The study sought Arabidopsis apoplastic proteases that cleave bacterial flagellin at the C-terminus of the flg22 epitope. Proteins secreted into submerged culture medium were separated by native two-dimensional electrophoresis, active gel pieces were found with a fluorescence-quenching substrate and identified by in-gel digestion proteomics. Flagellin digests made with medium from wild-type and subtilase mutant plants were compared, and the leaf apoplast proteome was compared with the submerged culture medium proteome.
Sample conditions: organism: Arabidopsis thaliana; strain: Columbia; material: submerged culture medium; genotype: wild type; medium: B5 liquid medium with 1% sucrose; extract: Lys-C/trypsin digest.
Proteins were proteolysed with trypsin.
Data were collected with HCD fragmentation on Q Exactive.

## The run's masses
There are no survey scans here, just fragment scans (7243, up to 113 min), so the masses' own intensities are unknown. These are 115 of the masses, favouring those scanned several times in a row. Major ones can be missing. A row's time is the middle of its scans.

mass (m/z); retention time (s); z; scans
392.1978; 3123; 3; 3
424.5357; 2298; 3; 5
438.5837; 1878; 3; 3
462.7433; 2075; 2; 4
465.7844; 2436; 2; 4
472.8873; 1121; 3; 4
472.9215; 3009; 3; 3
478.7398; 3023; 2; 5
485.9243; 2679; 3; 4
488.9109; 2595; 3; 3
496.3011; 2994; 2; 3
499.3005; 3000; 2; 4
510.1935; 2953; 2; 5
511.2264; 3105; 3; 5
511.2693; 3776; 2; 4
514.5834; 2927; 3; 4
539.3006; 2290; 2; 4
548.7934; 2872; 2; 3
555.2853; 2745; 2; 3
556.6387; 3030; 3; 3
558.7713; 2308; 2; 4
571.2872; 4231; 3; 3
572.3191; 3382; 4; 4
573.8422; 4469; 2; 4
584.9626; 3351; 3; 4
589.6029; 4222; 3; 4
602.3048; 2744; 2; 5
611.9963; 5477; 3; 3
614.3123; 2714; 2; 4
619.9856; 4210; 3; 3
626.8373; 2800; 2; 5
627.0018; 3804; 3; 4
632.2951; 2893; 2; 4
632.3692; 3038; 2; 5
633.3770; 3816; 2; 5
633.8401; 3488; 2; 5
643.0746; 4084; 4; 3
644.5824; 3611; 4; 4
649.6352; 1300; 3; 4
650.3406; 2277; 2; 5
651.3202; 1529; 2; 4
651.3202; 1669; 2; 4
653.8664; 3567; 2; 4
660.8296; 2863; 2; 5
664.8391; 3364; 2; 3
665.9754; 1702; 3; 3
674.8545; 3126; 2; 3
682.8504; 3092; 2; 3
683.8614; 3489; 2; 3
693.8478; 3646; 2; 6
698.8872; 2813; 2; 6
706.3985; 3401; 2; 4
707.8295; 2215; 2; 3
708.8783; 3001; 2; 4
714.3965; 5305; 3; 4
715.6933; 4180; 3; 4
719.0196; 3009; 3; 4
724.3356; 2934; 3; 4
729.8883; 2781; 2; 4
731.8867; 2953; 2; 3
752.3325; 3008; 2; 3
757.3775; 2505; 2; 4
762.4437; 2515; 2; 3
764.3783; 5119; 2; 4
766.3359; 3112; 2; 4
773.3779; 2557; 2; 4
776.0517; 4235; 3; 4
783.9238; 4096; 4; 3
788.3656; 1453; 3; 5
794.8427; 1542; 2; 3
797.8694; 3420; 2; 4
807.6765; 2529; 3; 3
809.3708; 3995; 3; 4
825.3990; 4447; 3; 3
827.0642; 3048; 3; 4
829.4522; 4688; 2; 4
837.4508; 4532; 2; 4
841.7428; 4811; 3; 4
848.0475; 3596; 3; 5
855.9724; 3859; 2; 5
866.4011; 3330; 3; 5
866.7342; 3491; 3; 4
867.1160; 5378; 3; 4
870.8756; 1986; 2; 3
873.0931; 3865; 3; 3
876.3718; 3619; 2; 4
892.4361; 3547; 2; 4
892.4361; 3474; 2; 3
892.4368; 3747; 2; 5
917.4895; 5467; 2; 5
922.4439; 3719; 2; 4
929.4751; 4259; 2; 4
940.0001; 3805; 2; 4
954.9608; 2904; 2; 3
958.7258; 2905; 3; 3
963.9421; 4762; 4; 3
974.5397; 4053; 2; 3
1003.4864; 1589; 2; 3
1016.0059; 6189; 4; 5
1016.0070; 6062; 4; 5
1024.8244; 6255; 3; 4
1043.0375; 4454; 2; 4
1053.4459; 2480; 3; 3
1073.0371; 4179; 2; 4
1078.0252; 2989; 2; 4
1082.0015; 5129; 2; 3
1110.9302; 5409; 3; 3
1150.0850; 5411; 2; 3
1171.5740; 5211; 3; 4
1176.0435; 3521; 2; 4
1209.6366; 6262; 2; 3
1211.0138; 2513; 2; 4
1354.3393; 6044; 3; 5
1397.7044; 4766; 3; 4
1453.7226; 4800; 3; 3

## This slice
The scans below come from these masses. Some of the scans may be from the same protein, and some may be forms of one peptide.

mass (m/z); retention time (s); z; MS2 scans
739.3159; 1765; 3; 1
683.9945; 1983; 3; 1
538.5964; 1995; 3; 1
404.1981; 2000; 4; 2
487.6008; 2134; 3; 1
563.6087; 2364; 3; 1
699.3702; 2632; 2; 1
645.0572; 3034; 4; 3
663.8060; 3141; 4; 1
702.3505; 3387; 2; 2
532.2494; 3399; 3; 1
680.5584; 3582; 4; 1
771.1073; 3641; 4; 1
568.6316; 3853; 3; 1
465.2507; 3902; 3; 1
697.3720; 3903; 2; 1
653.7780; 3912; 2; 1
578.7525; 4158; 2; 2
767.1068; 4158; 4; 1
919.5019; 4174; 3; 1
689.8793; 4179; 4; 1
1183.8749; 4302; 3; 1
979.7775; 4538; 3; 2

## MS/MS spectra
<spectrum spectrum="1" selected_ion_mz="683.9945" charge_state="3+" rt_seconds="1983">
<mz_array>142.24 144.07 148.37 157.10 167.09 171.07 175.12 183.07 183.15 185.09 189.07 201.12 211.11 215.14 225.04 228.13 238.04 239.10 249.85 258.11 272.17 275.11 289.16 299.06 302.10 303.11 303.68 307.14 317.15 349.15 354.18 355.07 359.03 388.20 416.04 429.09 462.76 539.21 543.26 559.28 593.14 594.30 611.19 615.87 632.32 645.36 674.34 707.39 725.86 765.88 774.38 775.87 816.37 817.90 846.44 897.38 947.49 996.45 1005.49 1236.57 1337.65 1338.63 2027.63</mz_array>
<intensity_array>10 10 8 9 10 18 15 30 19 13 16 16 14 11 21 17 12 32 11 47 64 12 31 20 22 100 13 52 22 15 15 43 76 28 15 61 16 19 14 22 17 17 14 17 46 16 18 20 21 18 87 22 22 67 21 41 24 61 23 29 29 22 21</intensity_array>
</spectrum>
Top candidate: MGNISPLTGSSGEIRQDC(+57.02)K
Chance of being right: 0.90
Could also be: none found
Source protein: Peroxidase 54 (PER54, Q9FG34, Arabidopsis thaliana)
Peak identities: 189.07 b2 | 275.11 a3 | 303.11 b3 | 307.14 y2 | 725.86 y13^2 | 774.38 y14^2 | 817.90 y15^2 | 1005.49 y8 | 1236.57 y11

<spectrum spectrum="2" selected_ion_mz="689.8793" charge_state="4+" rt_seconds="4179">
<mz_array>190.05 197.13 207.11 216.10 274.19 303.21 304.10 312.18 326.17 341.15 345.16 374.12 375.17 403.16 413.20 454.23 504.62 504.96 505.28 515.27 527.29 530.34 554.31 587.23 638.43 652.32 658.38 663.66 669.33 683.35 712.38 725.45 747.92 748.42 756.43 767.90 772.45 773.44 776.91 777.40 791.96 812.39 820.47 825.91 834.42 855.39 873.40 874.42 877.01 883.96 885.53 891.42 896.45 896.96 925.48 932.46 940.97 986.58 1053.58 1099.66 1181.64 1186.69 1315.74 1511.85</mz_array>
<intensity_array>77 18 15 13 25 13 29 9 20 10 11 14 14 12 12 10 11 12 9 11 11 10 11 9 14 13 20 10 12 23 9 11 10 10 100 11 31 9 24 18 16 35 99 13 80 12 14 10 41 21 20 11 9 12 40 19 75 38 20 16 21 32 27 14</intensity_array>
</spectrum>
Top candidate: GASFAVADATLLGAPVESLTLNQQVRK
Chance of being right: 0.99
Could also be: none found
Source protein: Inactive GDSL esterase/lipase-like protein 23 (GLL23, Q8W4H8, Arabidopsis thaliana)
Peak identities: 216.10 b3 | 303.21 y2 | 326.17 internal PVE | 345.16 b4-18 | 413.20 internal PVES | 504.62 y13^3 | 515.27 b6-18 | 530.34 y4 | 658.38 y11^2 | 747.92 y13-17^2 | 748.42 y13-17^2 iso1 | 756.43 y13^2 | 772.45 y6 | 791.96 y14^2 | 820.47 y15^2 | 873.40 b10-18 | 877.01 y16^2 | 885.53 y7 | 891.42 b10 | 986.58 y8 | 1099.66 y9 | 1186.69 y10 | 1315.74 y11 | 1511.85 y13

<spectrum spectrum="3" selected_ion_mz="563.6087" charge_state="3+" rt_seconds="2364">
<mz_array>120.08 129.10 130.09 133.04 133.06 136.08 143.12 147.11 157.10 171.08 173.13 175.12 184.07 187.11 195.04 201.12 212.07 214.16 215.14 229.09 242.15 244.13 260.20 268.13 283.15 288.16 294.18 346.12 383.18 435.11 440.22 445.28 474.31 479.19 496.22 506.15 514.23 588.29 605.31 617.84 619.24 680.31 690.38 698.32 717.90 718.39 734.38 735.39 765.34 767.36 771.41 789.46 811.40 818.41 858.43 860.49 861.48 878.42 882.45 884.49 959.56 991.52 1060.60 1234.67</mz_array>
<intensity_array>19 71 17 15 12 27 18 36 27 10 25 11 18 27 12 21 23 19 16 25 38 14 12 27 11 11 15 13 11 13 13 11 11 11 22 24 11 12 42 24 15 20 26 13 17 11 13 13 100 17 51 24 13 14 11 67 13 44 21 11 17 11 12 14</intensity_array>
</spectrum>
Top candidate: NNPTSPSLLC(+57.02)C(+57.02)NALK
Chance of being right: 0.99
Could also be: none found
Source protein: At5g48490 (DIR1-LIKE, Q9LV65, Arabidopsis thaliana)
Peak identities: 129.10 y1-18 | 130.09 y1-17 | 133.04 Imm-C(cam) | 147.11 y1 | 212.07 b2-17 | 229.09 b2 | 260.20 y2 | 346.12 internal C(+57.02)NA | 383.18 y6^2 | 435.11 internal C(+57.02)C(+57.02)N | 445.28 y4 | 496.22 b5-18 | 506.15 internal C(+57.02)C(+57.02)NA | 514.23 b5 | 605.31 y5 | 680.31 b7-18 | 698.32 b7 | 765.34 y6 | 811.40 b8 | 878.42 y7 | 991.52 y8
Probably co-isolated: GVVSLSSTVAVTDAQKK [z=3] - 157.10 b2 | 474.31 y4 | 690.38 y6 | 860.49 y8 | 959.56 y9 | 1060.60 y10 | 1234.67 y12

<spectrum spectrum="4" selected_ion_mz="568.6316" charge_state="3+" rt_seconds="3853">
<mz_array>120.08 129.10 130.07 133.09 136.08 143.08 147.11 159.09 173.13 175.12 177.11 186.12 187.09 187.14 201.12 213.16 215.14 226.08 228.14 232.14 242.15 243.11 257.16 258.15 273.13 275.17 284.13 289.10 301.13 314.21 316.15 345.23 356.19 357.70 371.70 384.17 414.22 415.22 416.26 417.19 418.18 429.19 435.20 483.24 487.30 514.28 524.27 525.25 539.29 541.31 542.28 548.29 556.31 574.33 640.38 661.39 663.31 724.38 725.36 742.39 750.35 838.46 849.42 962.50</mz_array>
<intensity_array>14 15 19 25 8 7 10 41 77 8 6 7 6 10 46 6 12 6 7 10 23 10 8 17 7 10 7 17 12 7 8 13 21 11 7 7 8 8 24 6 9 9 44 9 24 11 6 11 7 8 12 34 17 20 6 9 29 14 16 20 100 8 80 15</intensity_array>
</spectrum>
Top candidate: TVIQNWLVSDIC(+57.02)QK
Chance of being right: 0.99
Could also be: none found
Source protein: Beta-hexosaminidase 1 (HEXO1, A7WM73, Arabidopsis thaliana)
Peak identities: 129.10 y1-18 | 147.11 y1 | 159.09 Imm-W | 173.13 a2 | 201.12 b2 | 213.16 internal VI | 242.15 internal IQ | 243.11 internal QN | 257.16 y2-18 | 258.15 y2-17 | 273.13 internal NW-28 | 275.17 y2 | 289.10 internal C(+57.02)Q | 301.13 internal NW | 314.21 b3 | 316.15 internal SDI | 356.19 internal IQN | 414.22 internal NWL | 415.22 internal LVSD | 417.19 y3-18 | 418.18 y3-17 | 429.19 internal QNW | 435.20 y3 | 539.29 b5-17 | 542.28 internal IQNW | 548.29 y4 | 556.31 b5 | 663.31 y5 | 724.38 b6-18 | 725.36 b6-17 | 742.39 b6 | 750.35 y6 | 849.42 y7 | 962.50 y8

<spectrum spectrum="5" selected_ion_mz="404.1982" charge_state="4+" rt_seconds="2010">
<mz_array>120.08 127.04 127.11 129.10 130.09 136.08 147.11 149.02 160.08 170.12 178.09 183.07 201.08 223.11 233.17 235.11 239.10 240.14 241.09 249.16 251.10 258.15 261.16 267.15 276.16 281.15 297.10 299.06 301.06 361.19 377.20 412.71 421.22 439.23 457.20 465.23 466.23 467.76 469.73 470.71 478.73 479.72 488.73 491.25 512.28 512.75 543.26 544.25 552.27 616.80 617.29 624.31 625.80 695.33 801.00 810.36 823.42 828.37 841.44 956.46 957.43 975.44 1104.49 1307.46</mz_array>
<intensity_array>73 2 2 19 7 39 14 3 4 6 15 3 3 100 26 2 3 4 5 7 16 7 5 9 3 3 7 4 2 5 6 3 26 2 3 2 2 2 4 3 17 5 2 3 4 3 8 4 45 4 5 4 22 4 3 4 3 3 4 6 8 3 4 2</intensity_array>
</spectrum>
Top candidate: SYLFFDGRHNTEK
Chance of being right: 0.99
Could also be: none found
Source protein: Inactive GDSL esterase/lipase-like protein 23 (GLL23, Q8W4H8, Arabidopsis thaliana)
Peak identities: 120.08 Imm-F | 129.10 y1-18 | 130.09 y1-17 | 136.08 Imm-Y | 147.11 y1 | 223.11 a2 | 233.17 internal LF-28 | 251.10 b2 | 258.15 y2-18 | 261.16 internal LF | 276.16 y2 | 281.15 y7^3 | 377.20 y3 | 412.71 y7-17^2 | 421.22 y7^2 | 469.73 y8-18^2 | 478.73 y8^2 | 491.25 y4 | 543.26 y9-18^2 | 552.27 y9^2 | 616.80 y10-18^2 | 617.29 y10-17^2 | 625.80 y10^2 | 823.42 y7-18 | 956.46 y8

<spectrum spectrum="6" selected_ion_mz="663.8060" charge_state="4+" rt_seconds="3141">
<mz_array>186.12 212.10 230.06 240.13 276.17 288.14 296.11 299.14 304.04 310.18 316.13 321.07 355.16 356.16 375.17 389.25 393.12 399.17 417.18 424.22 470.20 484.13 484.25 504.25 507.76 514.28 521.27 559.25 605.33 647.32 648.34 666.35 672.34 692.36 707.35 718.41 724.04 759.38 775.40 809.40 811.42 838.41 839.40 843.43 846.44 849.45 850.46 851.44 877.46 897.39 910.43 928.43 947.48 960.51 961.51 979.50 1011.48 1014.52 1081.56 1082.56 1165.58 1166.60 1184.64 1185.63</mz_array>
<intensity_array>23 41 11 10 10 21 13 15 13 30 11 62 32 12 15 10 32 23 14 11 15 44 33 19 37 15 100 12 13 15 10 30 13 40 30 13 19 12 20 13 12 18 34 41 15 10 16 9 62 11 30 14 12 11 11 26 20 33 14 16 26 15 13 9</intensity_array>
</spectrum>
Top candidate: C(+57.02)C(+57.02)YPNSGKPAADFGIHGLWPNYK
Chance of being right: 0.99
Could also be: none found
Source protein: Ribonuclease 1 (RNS1, P42813, Arabidopsis thaliana)
Peak identities: 186.12 internal GK | 212.10 internal PN | 240.13 internal PAA | 299.14 internal PNS | 310.18 y2 | 321.07 b2 | 355.16 internal PAAD | 356.16 internal PNSG | 375.17 internal YPN | 424.22 y3 | 484.13 b3 | 484.25 internal PNSGK | 504.25 y4-17 | 507.76 y8^2 | 521.27 y4 | 559.25 internal PAADFG | 666.35 y11^2 | 707.35 y5 | 759.38 y13^2 | 843.43 y15^2 | 877.46 y7 | 979.50 y18^2 | 1014.52 y8

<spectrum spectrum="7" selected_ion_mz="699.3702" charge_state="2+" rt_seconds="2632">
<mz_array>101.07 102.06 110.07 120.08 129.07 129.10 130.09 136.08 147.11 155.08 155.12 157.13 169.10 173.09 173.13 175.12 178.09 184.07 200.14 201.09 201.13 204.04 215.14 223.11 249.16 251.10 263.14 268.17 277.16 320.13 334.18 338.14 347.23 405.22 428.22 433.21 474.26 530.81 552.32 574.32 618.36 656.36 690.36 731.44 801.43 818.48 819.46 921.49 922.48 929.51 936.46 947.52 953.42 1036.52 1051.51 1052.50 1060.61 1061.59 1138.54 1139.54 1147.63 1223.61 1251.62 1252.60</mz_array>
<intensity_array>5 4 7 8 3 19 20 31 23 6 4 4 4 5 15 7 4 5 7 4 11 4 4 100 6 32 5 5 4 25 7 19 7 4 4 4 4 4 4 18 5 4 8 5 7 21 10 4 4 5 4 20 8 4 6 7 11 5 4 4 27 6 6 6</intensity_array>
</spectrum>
Top candidate: SYSLESIRDSIK
Chance of being right: 0.99
Could also be: none found
Source protein: Ribonuclease 1 (RNS1, P42813, Arabidopsis thaliana)
Peak identities: 102.06 Imm-E | 129.10 y1-18 | 130.09 y1-17 | 136.08 Imm-Y | 147.11 y1 | 173.13 internal SL-28 | 201.13 internal SL | 223.11 a2 | 251.10 b2 | 320.13 b3-18 | 338.14 b3 | 347.23 y3 | 433.21 b4-18 | 474.26 y8^2 | 530.81 y9^2 | 574.32 y10^2 | 618.36 y5 | 690.36 parent-18^2 | 731.44 y6 | 818.48 y7 | 929.51 y8-18 | 947.52 y8 | 1051.51 b9 | 1060.61 y9 | 1138.54 b10 | 1139.54 b10 iso1 | 1147.63 y10 | 1251.62 b11

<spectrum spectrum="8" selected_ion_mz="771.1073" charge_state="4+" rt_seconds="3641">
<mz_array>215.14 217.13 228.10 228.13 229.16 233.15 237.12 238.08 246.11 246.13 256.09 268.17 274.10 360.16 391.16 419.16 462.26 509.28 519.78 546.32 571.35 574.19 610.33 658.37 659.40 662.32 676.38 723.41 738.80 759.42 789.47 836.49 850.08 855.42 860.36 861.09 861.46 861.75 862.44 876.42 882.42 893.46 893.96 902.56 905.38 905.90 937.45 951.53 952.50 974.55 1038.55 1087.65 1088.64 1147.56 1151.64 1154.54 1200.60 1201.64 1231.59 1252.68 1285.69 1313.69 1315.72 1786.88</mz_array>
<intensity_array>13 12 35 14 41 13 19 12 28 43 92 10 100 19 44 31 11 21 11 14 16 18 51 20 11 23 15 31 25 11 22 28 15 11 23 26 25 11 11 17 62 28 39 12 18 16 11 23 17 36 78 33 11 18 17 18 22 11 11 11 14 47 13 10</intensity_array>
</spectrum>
Top candidate: DGTYPSNC(+57.02)DASKPFDSSTISDLLTSM(+15.99)KK
Chance of being right: 0.90
Could also be: none found
Source protein: Ribonuclease 1 (RNS1, P42813, Arabidopsis thaliana)
Peak identities: 215.14 internal TI | 246.11 a3 | 246.13 y4-18^2 | 256.09 b3-18 | 274.10 b3 | 360.16 internal PFD | 419.16 b4-18 | 509.28 y4 | 519.78 y9^2 | 546.32 y5-64 | 574.19 internal PSNC(+57.02)D | 610.33 y5 | 723.41 y6 | 836.49 y7 | 850.08 y23^3 | 861.46 y16-64^2 | 882.42 y24^3 | 893.46 y16^2 | 893.96 y16^2 iso1 | 951.53 y8 | 974.55 y9-64 | 1038.55 y9 | 1151.64 y10 | 1252.68 y11

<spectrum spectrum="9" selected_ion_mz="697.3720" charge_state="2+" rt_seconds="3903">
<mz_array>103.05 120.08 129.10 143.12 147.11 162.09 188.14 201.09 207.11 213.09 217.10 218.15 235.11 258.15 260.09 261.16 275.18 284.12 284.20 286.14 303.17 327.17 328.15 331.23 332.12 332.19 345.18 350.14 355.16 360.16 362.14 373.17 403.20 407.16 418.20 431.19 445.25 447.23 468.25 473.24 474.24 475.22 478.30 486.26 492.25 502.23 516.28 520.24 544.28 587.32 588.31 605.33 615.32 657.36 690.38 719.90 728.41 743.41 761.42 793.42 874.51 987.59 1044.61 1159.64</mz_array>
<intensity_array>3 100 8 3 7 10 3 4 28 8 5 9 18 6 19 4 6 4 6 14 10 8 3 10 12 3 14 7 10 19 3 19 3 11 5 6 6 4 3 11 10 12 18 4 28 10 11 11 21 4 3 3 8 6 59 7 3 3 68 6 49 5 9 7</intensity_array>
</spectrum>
Top candidate: FSDGLIAPDFLAK
Chance of being right: 0.99
Could also be: none found
Source protein: Inactive GDSL esterase/lipase-like protein 23 (GLL23, Q8W4H8, Arabidopsis thaliana)
Peak identities: 120.08 Imm-F | 129.10 y1-18 | 147.11 y1 | 207.11 a2 | 213.09 internal PD | 217.10 b2-18 | 218.15 y2 | 235.11 b2 | 260.09 internal SDG | 261.16 internal FL | 284.12 internal APD | 284.20 internal GLI | 286.14 internal DGL | 331.23 y3 | 332.12 b3-18 | 350.14 b3 | 360.16 internal PDF | 373.17 internal SDGL | 407.16 b4 | 431.19 internal APDF | 447.23 internal DFLA | 473.24 internal PDFL | 478.30 y4 | 492.25 a5 | 502.23 b5-18 | 520.24 b5 | 544.28 internal PDFLA | 615.32 b6-18 | 690.38 y6 | 743.41 y7-18 | 761.42 y7 | 874.51 y8 | 987.59 y9 | 1044.61 y10 | 1159.64 y11

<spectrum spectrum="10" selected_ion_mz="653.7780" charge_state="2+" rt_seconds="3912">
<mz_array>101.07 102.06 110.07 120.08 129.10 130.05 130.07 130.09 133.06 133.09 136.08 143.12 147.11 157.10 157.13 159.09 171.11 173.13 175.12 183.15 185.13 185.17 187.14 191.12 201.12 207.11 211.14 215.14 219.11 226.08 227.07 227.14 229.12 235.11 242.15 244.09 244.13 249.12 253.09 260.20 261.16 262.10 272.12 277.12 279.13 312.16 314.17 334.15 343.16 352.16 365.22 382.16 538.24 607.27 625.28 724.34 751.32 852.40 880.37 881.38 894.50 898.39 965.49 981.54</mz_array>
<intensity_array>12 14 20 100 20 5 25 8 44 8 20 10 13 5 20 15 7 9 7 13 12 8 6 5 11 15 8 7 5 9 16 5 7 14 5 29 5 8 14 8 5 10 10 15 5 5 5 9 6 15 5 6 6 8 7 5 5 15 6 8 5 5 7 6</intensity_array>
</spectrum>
Top candidate: HDVWSWSFEN
Chance of being right: 0.99
Could also be: none found
Source protein: Lectin-like protein LEC (LEC, Q9LJR2, Arabidopsis thaliana)
Peak identities: 102.06 Imm-E | 110.07 Imm-H | 120.08 Imm-F | 133.06 y1 | 159.09 Imm-W | 244.09 y2-18 | 253.09 b2 | 262.10 y2 | 334.15 b3-18 | 352.16 b3 | 538.24 b4 | 607.27 b5-18 | 625.28 b5 | 898.39 b7

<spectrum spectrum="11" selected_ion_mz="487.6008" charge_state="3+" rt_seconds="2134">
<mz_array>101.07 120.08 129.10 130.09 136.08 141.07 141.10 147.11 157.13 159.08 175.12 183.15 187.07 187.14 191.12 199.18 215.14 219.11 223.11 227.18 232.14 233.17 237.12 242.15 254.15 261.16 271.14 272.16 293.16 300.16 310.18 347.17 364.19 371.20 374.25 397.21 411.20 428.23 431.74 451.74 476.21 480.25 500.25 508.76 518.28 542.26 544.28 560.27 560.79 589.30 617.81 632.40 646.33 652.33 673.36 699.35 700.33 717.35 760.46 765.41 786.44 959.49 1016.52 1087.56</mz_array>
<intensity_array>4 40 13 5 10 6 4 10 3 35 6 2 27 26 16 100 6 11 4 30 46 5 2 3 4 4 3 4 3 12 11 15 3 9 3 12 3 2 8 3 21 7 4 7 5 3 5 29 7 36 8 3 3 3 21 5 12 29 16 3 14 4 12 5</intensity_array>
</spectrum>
Top candidate: not identified

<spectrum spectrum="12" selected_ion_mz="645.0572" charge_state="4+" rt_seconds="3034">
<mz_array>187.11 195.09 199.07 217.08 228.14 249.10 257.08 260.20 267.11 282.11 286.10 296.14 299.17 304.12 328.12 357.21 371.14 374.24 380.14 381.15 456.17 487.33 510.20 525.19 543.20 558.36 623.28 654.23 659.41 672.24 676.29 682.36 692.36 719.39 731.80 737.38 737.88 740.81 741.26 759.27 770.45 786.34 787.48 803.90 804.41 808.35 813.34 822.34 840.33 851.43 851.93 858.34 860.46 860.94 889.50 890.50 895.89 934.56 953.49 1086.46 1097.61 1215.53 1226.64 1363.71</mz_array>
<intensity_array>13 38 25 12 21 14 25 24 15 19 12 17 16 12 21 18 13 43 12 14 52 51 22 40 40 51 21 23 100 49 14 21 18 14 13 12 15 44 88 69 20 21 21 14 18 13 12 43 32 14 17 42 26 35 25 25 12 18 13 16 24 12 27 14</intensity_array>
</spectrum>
Top candidate: HGTC(+57.02)SESVIDQHEYFQTALNLK
Chance of being right: 0.99
Could also be: none found
Source protein: Ribonuclease 1 (RNS1, P42813, Arabidopsis thaliana)
Peak identities: 187.11 internal SV | 195.09 b2 | 199.07 internal SE-18 | 217.08 internal SE | 228.14 internal LN | 249.10 internal HE-18 | 260.20 y2 | 267.11 internal HE | 286.10 internal SES-18 | 296.14 b3 | 299.17 internal ALN | 304.12 internal SES | 357.21 y3-17 | 371.14 b7-18^2 | 374.24 y3 | 380.14 b7^2 | 456.17 b4 | 487.33 y4 | 510.20 internal DQHE | 525.19 b5-18 | 543.20 b5 | 558.36 y5 | 654.23 b6-18 | 659.41 y6 | 672.24 b6 | 676.29 b12^2 | 682.36 y11^2 | 731.80 b13-18^2 | 737.38 y12-18^2 | 737.88 y12-17^2 | 740.81 b13^2 | 741.26 b7-18 | 759.27 b7 | 770.45 y7-17 | 803.90 y13^2 | 804.41 y13^2 iso1 | 813.34 b14-18^2 | 822.34 b14^2 | 840.33 b8-18 | 851.43 y14-18^2 | 851.93 y14-17^2 | 858.34 b8 | 895.89 b15^2 | 953.49 y16^2 | 1086.46 b10 | 1097.61 y9 | 1226.64 y10 | 1363.71 y11

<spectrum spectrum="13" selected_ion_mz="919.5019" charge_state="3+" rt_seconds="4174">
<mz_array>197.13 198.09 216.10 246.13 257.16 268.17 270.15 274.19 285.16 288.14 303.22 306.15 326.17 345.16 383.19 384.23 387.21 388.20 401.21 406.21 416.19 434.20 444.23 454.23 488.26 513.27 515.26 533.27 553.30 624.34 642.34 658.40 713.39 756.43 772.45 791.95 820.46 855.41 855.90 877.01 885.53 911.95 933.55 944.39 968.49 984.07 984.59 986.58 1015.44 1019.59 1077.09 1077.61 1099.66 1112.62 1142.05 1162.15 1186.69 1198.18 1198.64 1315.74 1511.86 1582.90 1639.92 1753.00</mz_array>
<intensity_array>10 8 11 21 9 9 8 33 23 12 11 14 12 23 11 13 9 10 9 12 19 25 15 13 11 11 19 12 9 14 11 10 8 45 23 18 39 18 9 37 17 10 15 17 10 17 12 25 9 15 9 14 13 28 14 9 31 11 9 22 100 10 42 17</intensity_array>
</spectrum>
Same neutral mass as scan 2, at another charge and at about the same time. The peaks in common include scan 2's y9, y10, y11, y13, y13^2, y14^2, y15^2 and y16^2.
Top candidate: GASFAVADATLLGAPVESLTLNQQVRK
Chance of being right: 0.99
Could also be: none found
Source protein: Inactive GDSL esterase/lipase-like protein 23 (GLL23, Q8W4H8, Arabidopsis thaliana)
Peak identities: 197.13 internal PV | 198.09 b3-18 | 216.10 b3 | 257.16 y4-17^2 | 268.17 internal APV | 288.14 internal ASF-18 | 303.22 y2 | 306.15 internal ASF | 326.17 internal PVE | 345.16 b4-18 | 401.21 internal DATL | 406.21 a5 | 416.19 b5-18 | 434.20 b5 | 515.26 b6-18 | 533.27 b6 | 658.40 y5 | 756.43 y13^2 | 772.45 y6 | 791.95 y14^2 | 820.46 y15^2 | 877.01 y16^2 | 885.53 y7 | 933.55 y17^2 | 984.07 y18^2 | 986.58 y8 | 1019.59 y19^2 | 1077.09 y20^2 | 1099.66 y9 | 1112.62 y21^2 | 1162.15 y22^2 | 1186.69 y10 | 1315.74 y11 | 1511.86 y13 | 1582.90 y14 | 1639.92 y15 | 1753.00 y16

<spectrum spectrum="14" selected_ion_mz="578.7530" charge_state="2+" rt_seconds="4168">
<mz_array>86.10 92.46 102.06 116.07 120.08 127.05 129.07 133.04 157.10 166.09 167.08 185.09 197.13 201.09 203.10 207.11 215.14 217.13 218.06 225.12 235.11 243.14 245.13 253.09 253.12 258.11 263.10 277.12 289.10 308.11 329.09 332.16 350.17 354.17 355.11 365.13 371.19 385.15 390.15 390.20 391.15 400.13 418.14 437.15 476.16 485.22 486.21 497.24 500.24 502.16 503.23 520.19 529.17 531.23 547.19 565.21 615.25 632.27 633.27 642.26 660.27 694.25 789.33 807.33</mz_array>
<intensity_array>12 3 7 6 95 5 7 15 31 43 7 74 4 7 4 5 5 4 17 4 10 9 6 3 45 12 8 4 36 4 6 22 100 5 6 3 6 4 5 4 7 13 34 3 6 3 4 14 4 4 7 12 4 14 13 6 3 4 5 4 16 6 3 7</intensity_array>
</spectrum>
Top candidate: C(+57.02)GAEIEFPSF
Chance of being right: 0.99
Could also be: none found
Source protein: Ribonuclease 1 (RNS1, P42813, Arabidopsis thaliana)
Peak identities: 86.10 Imm-L/I | 102.06 Imm-E | 120.08 Imm-F | 129.07 internal GA | 133.04 a1 | 157.10 internal PS-28 | 166.09 y1 | 167.08 internal PS-18 | 185.09 internal PS | 201.09 internal AE | 215.14 internal EI-28 | 217.13 internal FP-28 | 218.06 b2 | 225.12 internal EI-18 | 235.11 y2-18 | 243.14 internal EI | 245.13 internal FP | 253.12 y2 | 258.11 internal GAE | 277.12 internal EF | 289.10 b3 | 332.16 y3-18 | 350.17 y3 | 371.19 internal GAEI | 390.15 a4 | 400.13 b4-18 | 418.14 b4 | 497.24 y4 | 503.23 a5 | 531.23 b5 | 632.27 a6 | 642.26 b6-18 | 660.27 b6 | 789.33 b7-18 | 807.33 b7

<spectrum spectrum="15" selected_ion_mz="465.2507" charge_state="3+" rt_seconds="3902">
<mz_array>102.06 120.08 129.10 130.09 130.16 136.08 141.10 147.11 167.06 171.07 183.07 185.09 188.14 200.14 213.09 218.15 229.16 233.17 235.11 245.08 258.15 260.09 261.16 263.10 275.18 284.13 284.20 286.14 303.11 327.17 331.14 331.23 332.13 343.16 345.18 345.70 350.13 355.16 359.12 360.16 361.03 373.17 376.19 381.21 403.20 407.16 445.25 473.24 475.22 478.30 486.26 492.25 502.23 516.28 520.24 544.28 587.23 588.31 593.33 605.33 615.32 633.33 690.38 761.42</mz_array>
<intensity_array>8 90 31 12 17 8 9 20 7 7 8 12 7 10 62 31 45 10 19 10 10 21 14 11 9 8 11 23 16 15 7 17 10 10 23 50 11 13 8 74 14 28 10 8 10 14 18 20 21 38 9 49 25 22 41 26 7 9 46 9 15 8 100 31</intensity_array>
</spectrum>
Same neutral mass as scan 9, at another charge and at about the same time. The peaks in common include that scan's b4, b5, y1, y2, y3, y4, y6 and y7.
Top candidate: FSDGLIAPDFLAK
Chance of being right: 0.99
Could also be: none found
Source protein: Inactive GDSL esterase/lipase-like protein 23 (GLL23, Q8W4H8, Arabidopsis thaliana)
Peak identities: 120.08 Imm-F | 129.10 y1-18 | 130.09 y1-17 | 147.11 y1 | 185.09 internal PD-28 | 200.14 y2-18 | 213.09 internal PD | 218.15 y2 | 233.17 internal FL-28 | 235.11 b2 | 260.09 internal SDG | 261.16 internal FL | 263.10 internal DF | 284.13 internal APD | 284.20 internal GLI | 286.14 internal DGL | 331.23 y3 | 332.13 b3-18 | 345.70 y6^2 | 350.13 b3 | 360.16 internal PDF | 373.17 internal SDGL | 376.19 internal DFL | 381.21 y7^2 | 407.16 b4 | 473.24 internal PDFL | 478.30 y4 | 492.25 a5 | 502.23 b5-18 | 520.24 b5 | 544.28 internal PDFLA | 593.33 y5 | 605.33 a6 | 615.32 b6-18 | 633.33 b6 | 690.38 y6 | 761.42 y7

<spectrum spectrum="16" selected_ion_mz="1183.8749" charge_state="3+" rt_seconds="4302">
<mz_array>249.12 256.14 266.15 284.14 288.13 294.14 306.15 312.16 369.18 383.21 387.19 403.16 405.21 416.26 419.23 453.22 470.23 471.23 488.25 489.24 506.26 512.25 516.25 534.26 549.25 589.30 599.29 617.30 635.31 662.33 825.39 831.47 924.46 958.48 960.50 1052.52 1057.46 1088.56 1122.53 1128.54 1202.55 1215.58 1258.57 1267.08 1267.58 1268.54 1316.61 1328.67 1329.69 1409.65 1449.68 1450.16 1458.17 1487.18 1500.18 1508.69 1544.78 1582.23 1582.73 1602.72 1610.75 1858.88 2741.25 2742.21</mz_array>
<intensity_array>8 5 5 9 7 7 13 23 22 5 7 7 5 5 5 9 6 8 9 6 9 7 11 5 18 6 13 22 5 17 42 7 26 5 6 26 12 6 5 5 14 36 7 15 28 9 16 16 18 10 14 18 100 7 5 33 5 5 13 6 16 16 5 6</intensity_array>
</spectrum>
Top candidate: ESIGFTPWVEC(+57.02)NRDGSGNSQLYQVYLC(+57.02)VDR
Chance of being right: 0.99
Could also be: none found
Source protein: Ribonuclease 1 (RNS1, P42813, Arabidopsis thaliana)
Peak identities: 249.12 internal FT | 288.13 internal GFT-18 | 306.15 internal GFT | 312.16 b3-18 | 369.18 b4-18 | 383.21 internal PWV | 405.21 internal QLY | 419.23 internal IGFT | 506.26 a5 | 512.25 internal PWVE | 516.25 b5-18 | 534.26 b5 | 549.25 y4 | 599.29 y9-18^2 | 617.30 b6-18 | 635.31 b6 | 662.33 y5 | 825.39 y6 | 924.46 y7 | 1052.52 y8 | 1122.53 y19^2 | 1128.54 b10-18 | 1202.55 y20^2 | 1215.58 y9 | 1316.61 y22^2 | 1328.67 y10 | 1409.65 y23^2 | 1458.17 y24^2 | 1500.18 y25-17^2 | 1508.69 y25^2 | 1582.23 y26^2 | 1582.73 y26^2 iso1 | 1610.75 y27^2 | 1858.88 y16

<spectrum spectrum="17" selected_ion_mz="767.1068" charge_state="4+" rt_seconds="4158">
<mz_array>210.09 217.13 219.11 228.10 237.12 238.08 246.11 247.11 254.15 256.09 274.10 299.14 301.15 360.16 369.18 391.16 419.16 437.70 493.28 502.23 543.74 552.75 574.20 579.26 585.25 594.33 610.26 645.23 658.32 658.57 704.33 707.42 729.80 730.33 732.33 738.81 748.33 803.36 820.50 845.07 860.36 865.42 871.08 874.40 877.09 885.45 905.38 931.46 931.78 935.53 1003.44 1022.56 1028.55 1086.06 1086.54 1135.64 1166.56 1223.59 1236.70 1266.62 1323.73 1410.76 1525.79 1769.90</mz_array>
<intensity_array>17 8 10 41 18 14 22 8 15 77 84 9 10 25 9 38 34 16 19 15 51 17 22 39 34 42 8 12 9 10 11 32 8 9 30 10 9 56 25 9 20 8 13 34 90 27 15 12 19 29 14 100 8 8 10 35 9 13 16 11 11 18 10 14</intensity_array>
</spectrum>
Compared with scan 8, the neutral mass is about 16.00 Da lighter. The peaks in common include scan 8's b3. Shifted by that mass: scan 8's y4 to 493.28, y5 to 594.33, y6 to 707.42, y7 to 820.50, y8 to 935.53.
Top candidate: DGTYPSNC(+57.02)DASKPFDSSTISDLLTSMKK
Chance of being right: 0.99
Could also be: none found
Source protein: Ribonuclease 1 (RNS1, P42813, Arabidopsis thaliana)
Peak identities: 246.11 a3 | 256.09 b3-18 | 274.10 b3 | 299.14 internal PSN | 360.16 internal PFD | 419.16 b4-18 | 493.28 y4 | 574.20 internal PSNC(+57.02)D | 594.33 y5 | 645.23 internal PSNC(+57.02)DA | 707.42 y6 | 820.50 y7 | 877.09 y24^3 | 885.45 y16^2 | 931.46 y25^3 | 935.53 y8 | 1022.56 y9 | 1028.55 y19^2 | 1086.06 y20^2 | 1135.64 y10 | 1236.70 y11 | 1266.62 y23^2 | 1323.73 y12 | 1410.76 y13 | 1525.79 y14 | 1769.90 y16

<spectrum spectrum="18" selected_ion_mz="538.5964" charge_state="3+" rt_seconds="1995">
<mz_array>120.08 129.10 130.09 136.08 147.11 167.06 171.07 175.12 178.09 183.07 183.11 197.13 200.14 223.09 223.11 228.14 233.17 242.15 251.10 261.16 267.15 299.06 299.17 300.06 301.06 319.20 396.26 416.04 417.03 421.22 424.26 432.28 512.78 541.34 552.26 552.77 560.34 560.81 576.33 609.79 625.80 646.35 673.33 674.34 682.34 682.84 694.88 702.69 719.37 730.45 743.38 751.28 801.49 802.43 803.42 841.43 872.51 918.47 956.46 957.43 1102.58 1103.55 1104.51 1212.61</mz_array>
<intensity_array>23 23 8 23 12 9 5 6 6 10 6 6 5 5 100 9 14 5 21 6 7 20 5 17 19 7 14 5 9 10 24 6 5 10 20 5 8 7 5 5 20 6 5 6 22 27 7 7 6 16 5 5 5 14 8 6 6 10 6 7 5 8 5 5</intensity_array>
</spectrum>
Same neutral mass as scan 5, in a different charge state and at about the same time. Recurring here: scan 5's b2, y1, y7^2, y8, y9^2 and y10^2.
Top candidate: SYLFFDGRHNTEK
Chance of being right: 0.99
Could also be: none found
Source protein: Inactive GDSL esterase/lipase-like protein 23 (GLL23, Q8W4H8, Arabidopsis thaliana)
Peak identities: 120.08 Imm-F | 129.10 y1-18 | 130.09 y1-17 | 136.08 Imm-Y | 147.11 y1 | 223.11 a2 | 251.10 b2 | 421.22 y7^2 | 552.26 y9^2 | 625.80 y10^2 | 673.33 y11-18^2 | 682.34 y11^2 | 682.84 y11^2 iso1 | 841.43 y7 | 956.46 y8

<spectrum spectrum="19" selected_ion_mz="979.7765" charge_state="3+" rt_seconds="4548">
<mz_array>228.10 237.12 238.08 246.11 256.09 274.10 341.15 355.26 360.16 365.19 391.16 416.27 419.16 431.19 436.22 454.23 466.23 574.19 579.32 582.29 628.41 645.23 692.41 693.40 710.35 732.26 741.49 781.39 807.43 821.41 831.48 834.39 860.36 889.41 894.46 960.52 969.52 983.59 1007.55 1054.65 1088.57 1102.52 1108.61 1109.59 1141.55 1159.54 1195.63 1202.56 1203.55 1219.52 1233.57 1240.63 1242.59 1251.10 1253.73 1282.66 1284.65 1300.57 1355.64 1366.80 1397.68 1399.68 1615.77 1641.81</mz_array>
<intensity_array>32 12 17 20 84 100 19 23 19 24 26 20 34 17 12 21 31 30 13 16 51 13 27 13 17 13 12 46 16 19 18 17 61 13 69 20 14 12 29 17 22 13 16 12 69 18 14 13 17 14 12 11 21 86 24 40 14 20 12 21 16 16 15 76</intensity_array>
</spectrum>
Relative to scan 17, the neutral mass is about 128.09 Da lighter. Shared peaks include that scan's b3. Moved by the same mass: that scan's y4 to 365.19 (y3 here), y5 to 466.23 (y4 here), y6 to 579.32 (y5 here), y7 to 692.41 (y6 here), y8 to 807.43 (y7 here).
Top candidate: DGTYPSNC(+57.02)DASKPFDSSTISDLLTSMK
Chance of being right: 0.99
Could also be: none found
Source protein: Ribonuclease 1 (RNS1, P42813, Arabidopsis thaliana)
Peak identities: 246.11 a3 | 256.09 b3-18 | 274.10 b3 | 360.16 internal PFD | 365.19 y3 | 419.16 b4-18 | 466.23 y4 | 574.19 internal PSNC(+57.02)D | 579.32 y5 | 645.23 internal PSNC(+57.02)DA | 692.41 y6 | 807.43 y7 | 821.41 y15^2 | 894.46 y8 | 1007.55 y9 | 1108.61 y10 | 1195.63 y11 | 1202.56 y22^2 | 1242.59 y23-17^2 | 1251.10 y23^2 | 1282.66 y12 | 1397.68 y13 | 1641.81 y15

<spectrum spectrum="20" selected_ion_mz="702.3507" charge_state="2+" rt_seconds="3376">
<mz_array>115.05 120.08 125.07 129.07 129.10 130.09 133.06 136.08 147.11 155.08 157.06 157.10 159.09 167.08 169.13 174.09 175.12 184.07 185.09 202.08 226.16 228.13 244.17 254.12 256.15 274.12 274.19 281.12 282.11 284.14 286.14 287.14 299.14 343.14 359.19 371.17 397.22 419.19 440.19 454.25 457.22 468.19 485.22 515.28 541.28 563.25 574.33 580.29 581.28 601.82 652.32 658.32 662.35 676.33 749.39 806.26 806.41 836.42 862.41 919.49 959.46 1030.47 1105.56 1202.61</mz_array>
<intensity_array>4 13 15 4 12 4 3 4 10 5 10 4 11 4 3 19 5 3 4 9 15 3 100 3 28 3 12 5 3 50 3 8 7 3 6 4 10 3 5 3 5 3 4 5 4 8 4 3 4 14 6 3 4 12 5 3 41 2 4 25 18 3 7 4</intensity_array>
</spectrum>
Top candidate: NSPWLGSFGVDPK
Chance of being right: 0.99
Could also be: none found
Source protein: At5g48490 (DIR1-LIKE, Q9LV65, Arabidopsis thaliana)
Peak identities: 120.08 Imm-F | 129.10 y1-18 | 130.09 y1-17 | 147.11 y1 | 157.10 internal GV | 159.09 Imm-W | 167.08 internal SP-18 | 174.09 a2 | 184.07 b2-18 | 185.09 internal SP | 202.08 b2 | 226.16 y2-18 | 244.17 y2 | 256.15 internal PW-28 | 281.12 b3-18 | 282.11 b3-17 | 284.14 internal PW | 299.14 b3 | 359.19 y3 | 371.17 internal SPW | 397.22 internal PWL | 419.19 internal FGVD | 454.25 internal PWLG | 457.22 a4 | 468.19 b4-17 | 485.22 b4 | 515.28 y5 | 541.28 internal PWLGS | 580.29 b5-18 | 581.28 b5-17 | 601.82 y11^2 | 662.35 y6 | 749.39 y7 | 806.41 y8 | 919.49 y9 | 1105.56 y10

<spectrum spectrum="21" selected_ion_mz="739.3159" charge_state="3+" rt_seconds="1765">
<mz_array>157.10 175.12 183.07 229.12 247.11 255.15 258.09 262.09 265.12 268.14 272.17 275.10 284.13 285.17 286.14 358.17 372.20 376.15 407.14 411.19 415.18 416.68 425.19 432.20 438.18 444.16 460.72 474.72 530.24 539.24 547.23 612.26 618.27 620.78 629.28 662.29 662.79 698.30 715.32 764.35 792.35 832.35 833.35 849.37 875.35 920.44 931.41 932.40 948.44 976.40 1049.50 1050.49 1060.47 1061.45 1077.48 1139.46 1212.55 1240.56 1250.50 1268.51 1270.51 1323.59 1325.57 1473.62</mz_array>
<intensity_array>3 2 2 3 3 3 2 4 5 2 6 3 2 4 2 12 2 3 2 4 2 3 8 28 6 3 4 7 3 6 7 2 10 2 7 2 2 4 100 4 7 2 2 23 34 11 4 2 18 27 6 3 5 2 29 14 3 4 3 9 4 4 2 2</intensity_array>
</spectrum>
Top candidate: QRSPC(+57.02)YGVEYTC(+57.02)PADC(+57.02)PR
Chance of being right: 0.99
Could also be: none found
Source protein: Uncharacterized protein (Q9LT74, Arabidopsis thaliana)
Peak identities: 157.10 internal GV | 175.12 y1 | 229.12 internal VE | 247.11 internal YT-18 | 255.15 y2-17 | 258.09 internal PC(+57.02) | 262.09 internal TC(+57.02) | 265.12 internal YT | 268.14 b2-17 | 272.17 y2 | 284.13 internal PAD | 285.17 b2 | 286.14 internal GVE | 358.17 y6^2 | 372.20 b3 | 415.18 y3-17 | 416.68 b7-17^2 | 425.19 b7^2 | 432.20 y3 | 438.18 y7^2 | 444.16 internal C(+57.02)PAD | 474.72 b8^2 | 530.24 b9-18^2 | 539.24 b9^2 | 547.23 y4 | 612.26 b5-17 | 618.27 y5 | 620.78 b10^2 | 629.28 b5 | 662.29 b11-18^2 | 662.79 b11-17^2 | 698.30 y6-17 | 715.32 y6 | 764.35 a6 | 792.35 b6 | 832.35 b7-17 | 833.35 b7-17 iso1 | 849.37 b7 | 875.35 y7 | 920.44 a8 | 931.41 b8-17 | 948.44 b8 | 976.40 y8 | 1060.47 b9-17 | 1077.48 b9 | 1139.46 y9 | 1212.55 a10 | 1240.56 b10 | 1250.50 y10-18 | 1268.51 y10 | 1323.59 b11-18

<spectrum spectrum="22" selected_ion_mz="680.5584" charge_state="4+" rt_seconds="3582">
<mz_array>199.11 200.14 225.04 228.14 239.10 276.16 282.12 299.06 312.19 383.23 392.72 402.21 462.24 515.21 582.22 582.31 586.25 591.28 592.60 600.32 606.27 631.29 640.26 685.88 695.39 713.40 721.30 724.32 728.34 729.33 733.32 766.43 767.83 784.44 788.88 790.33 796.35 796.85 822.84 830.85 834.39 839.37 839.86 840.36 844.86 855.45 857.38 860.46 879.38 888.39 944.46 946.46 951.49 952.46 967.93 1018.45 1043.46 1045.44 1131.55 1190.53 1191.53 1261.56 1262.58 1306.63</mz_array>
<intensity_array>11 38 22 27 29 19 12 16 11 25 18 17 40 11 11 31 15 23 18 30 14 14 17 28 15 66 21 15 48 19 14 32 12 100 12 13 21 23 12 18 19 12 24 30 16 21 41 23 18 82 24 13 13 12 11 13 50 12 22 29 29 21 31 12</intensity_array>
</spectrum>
Top candidate: KSWPTLAC(+57.02)PSGSGEAFWEHEWEK
Chance of being right: 0.99
Could also be: none found
Source protein: Ribonuclease 1 (RNS1, P42813, Arabidopsis thaliana)
Peak identities: 199.11 b2-17 | 276.16 y2 | 312.19 internal PTL | 383.23 internal PTLA | 392.72 b7^2 | 402.21 b3 | 462.24 y3 | 515.21 internal PSGSGE | 582.31 b5-18 | 591.28 y4 | 592.60 y15^3 | 600.32 b5 | 631.29 y9^2 | 695.39 b6-18 | 713.40 b6 | 724.32 y11^2 | 728.34 y5 | 766.43 b7-18 | 767.83 y12^2 | 784.44 b7 | 796.35 y13^2 | 796.85 y13^2 iso1 | 830.85 y14-18^2 | 839.37 y6-18 | 839.86 y14^2 | 840.36 y6-17 | 857.38 y6 | 879.38 y15-18^2 | 888.39 y15^2 | 944.46 b8 | 1043.46 y7 | 1190.53 y8 | 1191.53 y8 iso1 | 1261.56 y9 | 1262.58 y9 iso1

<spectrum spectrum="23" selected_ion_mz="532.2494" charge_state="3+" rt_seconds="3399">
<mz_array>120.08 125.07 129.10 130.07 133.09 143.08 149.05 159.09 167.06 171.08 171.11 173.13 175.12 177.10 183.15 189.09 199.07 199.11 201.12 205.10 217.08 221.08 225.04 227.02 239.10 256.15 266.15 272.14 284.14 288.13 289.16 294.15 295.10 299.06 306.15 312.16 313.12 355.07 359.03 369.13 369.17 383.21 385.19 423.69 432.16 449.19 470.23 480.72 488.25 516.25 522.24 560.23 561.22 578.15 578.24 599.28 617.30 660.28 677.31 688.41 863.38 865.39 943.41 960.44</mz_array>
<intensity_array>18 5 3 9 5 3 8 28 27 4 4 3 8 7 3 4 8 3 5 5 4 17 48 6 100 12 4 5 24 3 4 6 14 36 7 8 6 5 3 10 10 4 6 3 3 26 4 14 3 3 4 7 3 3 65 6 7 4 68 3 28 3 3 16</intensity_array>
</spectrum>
Top candidate: ESIGFTPWVEC(+57.02)NR
Chance of being right: 0.99
Could also be: none found
Source protein: Ribonuclease 1 (RNS1, P42813, Arabidopsis thaliana)
Peak identities: 120.08 Imm-F | 159.09 Imm-W | 171.11 internal IG | 173.13 internal SI-28 | 175.12 y1 | 177.10 internal GF-28 | 189.09 a2 | 199.07 b2-18 | 199.11 internal TP | 201.12 internal SI | 205.10 internal GF | 217.08 b2 | 256.15 internal PW-28 | 272.14 y2-17 | 284.14 internal PW | 288.13 internal GFT-18 | 289.16 y2 | 306.15 internal GFT | 312.16 b3-18 | 383.21 internal PWV | 385.19 internal TPW | 423.69 y6-17^2 | 432.16 y3-17 | 449.19 y3 | 480.72 y7^2 | 516.25 b5-18 | 522.24 y8-18^2 | 560.23 y4-18 | 561.22 y4-17 | 578.24 y4 | 617.30 b6-18 | 660.28 y5-17 | 677.31 y5 | 863.38 y6 | 943.41 y7-17 | 960.44 y7

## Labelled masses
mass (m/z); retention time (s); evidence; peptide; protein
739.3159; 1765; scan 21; QRSPC(+57.02)YGVEYTC(+57.02)PADC(+57.02)PR; Uncharacterized protein (Q9LT74)
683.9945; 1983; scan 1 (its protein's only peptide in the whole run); MGNISPLTGSSGEIRQDC(+57.02)K; PER54 (rests on one peptide)
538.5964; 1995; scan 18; SYLFFDGRHNTEK; GLL23
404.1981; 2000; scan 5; SYLFFDGRHNTEK; GLL23
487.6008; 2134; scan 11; unassigned; -
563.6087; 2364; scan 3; NNPTSPSLLC(+57.02)C(+57.02)NALK; DIR1-LIKE
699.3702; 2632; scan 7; SYSLESIRDSIK; RNS1
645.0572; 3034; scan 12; HGTC(+57.02)SESVIDQHEYFQTALNLK; RNS1
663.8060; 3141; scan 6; C(+57.02)C(+57.02)YPNSGKPAADFGIHGLWPNYK; RNS1
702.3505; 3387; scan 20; NSPWLGSFGVDPK; DIR1-LIKE
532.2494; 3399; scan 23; ESIGFTPWVEC(+57.02)NR; RNS1
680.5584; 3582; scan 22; KSWPTLAC(+57.02)PSGSGEAFWEHEWEK; RNS1
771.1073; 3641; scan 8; DGTYPSNC(+57.02)DASKPFDSSTISDLLTSM(+15.99)KK; RNS1
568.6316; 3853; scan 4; TVIQNWLVSDIC(+57.02)QK; HEXO1
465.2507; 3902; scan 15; FSDGLIAPDFLAK; GLL23
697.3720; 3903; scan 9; FSDGLIAPDFLAK; GLL23
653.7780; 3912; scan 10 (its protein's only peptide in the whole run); HDVWSWSFEN; LEC (rests on one peptide)
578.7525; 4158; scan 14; C(+57.02)GAEIEFPSF; RNS1
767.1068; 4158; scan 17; DGTYPSNC(+57.02)DASKPFDSSTISDLLTSMKK; RNS1
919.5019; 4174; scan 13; GASFAVADATLLGAPVESLTLNQQVRK; GLL23
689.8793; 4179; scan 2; GASFAVADATLLGAPVESLTLNQQVRK; GLL23
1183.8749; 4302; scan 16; ESIGFTPWVEC(+57.02)NRDGSGNSQLYQVYLC(+57.02)VDR; RNS1
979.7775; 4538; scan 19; DGTYPSNC(+57.02)DASKPFDSSTISDLLTSMK; RNS1

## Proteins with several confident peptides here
- Scans 2, 5, 9, 13, 15 and 18: 3 peptides of Inactive GDSL esterase/lipase-like protein 23 (GLL23, Q8W4H8, Arabidopsis thaliana). These scans cover residues 76-88, 109-135 and 317-329 of its 386 residues.
- Scans 3 and 20: 2 peptides of At5g48490 (DIR1-LIKE, Q9LV65, Arabidopsis thaliana). These scans cover residues 46-60 and 72-84 of its 101 residues.
- Scans 6, 7, 8, 12, 14, 16, 17, 19, 22 and 23: 9 peptides of Ribonuclease 1 (RNS1, P42813, Arabidopsis thaliana). These scans cover residues 50-144, 164-205 and 221-230 of its 230 residues.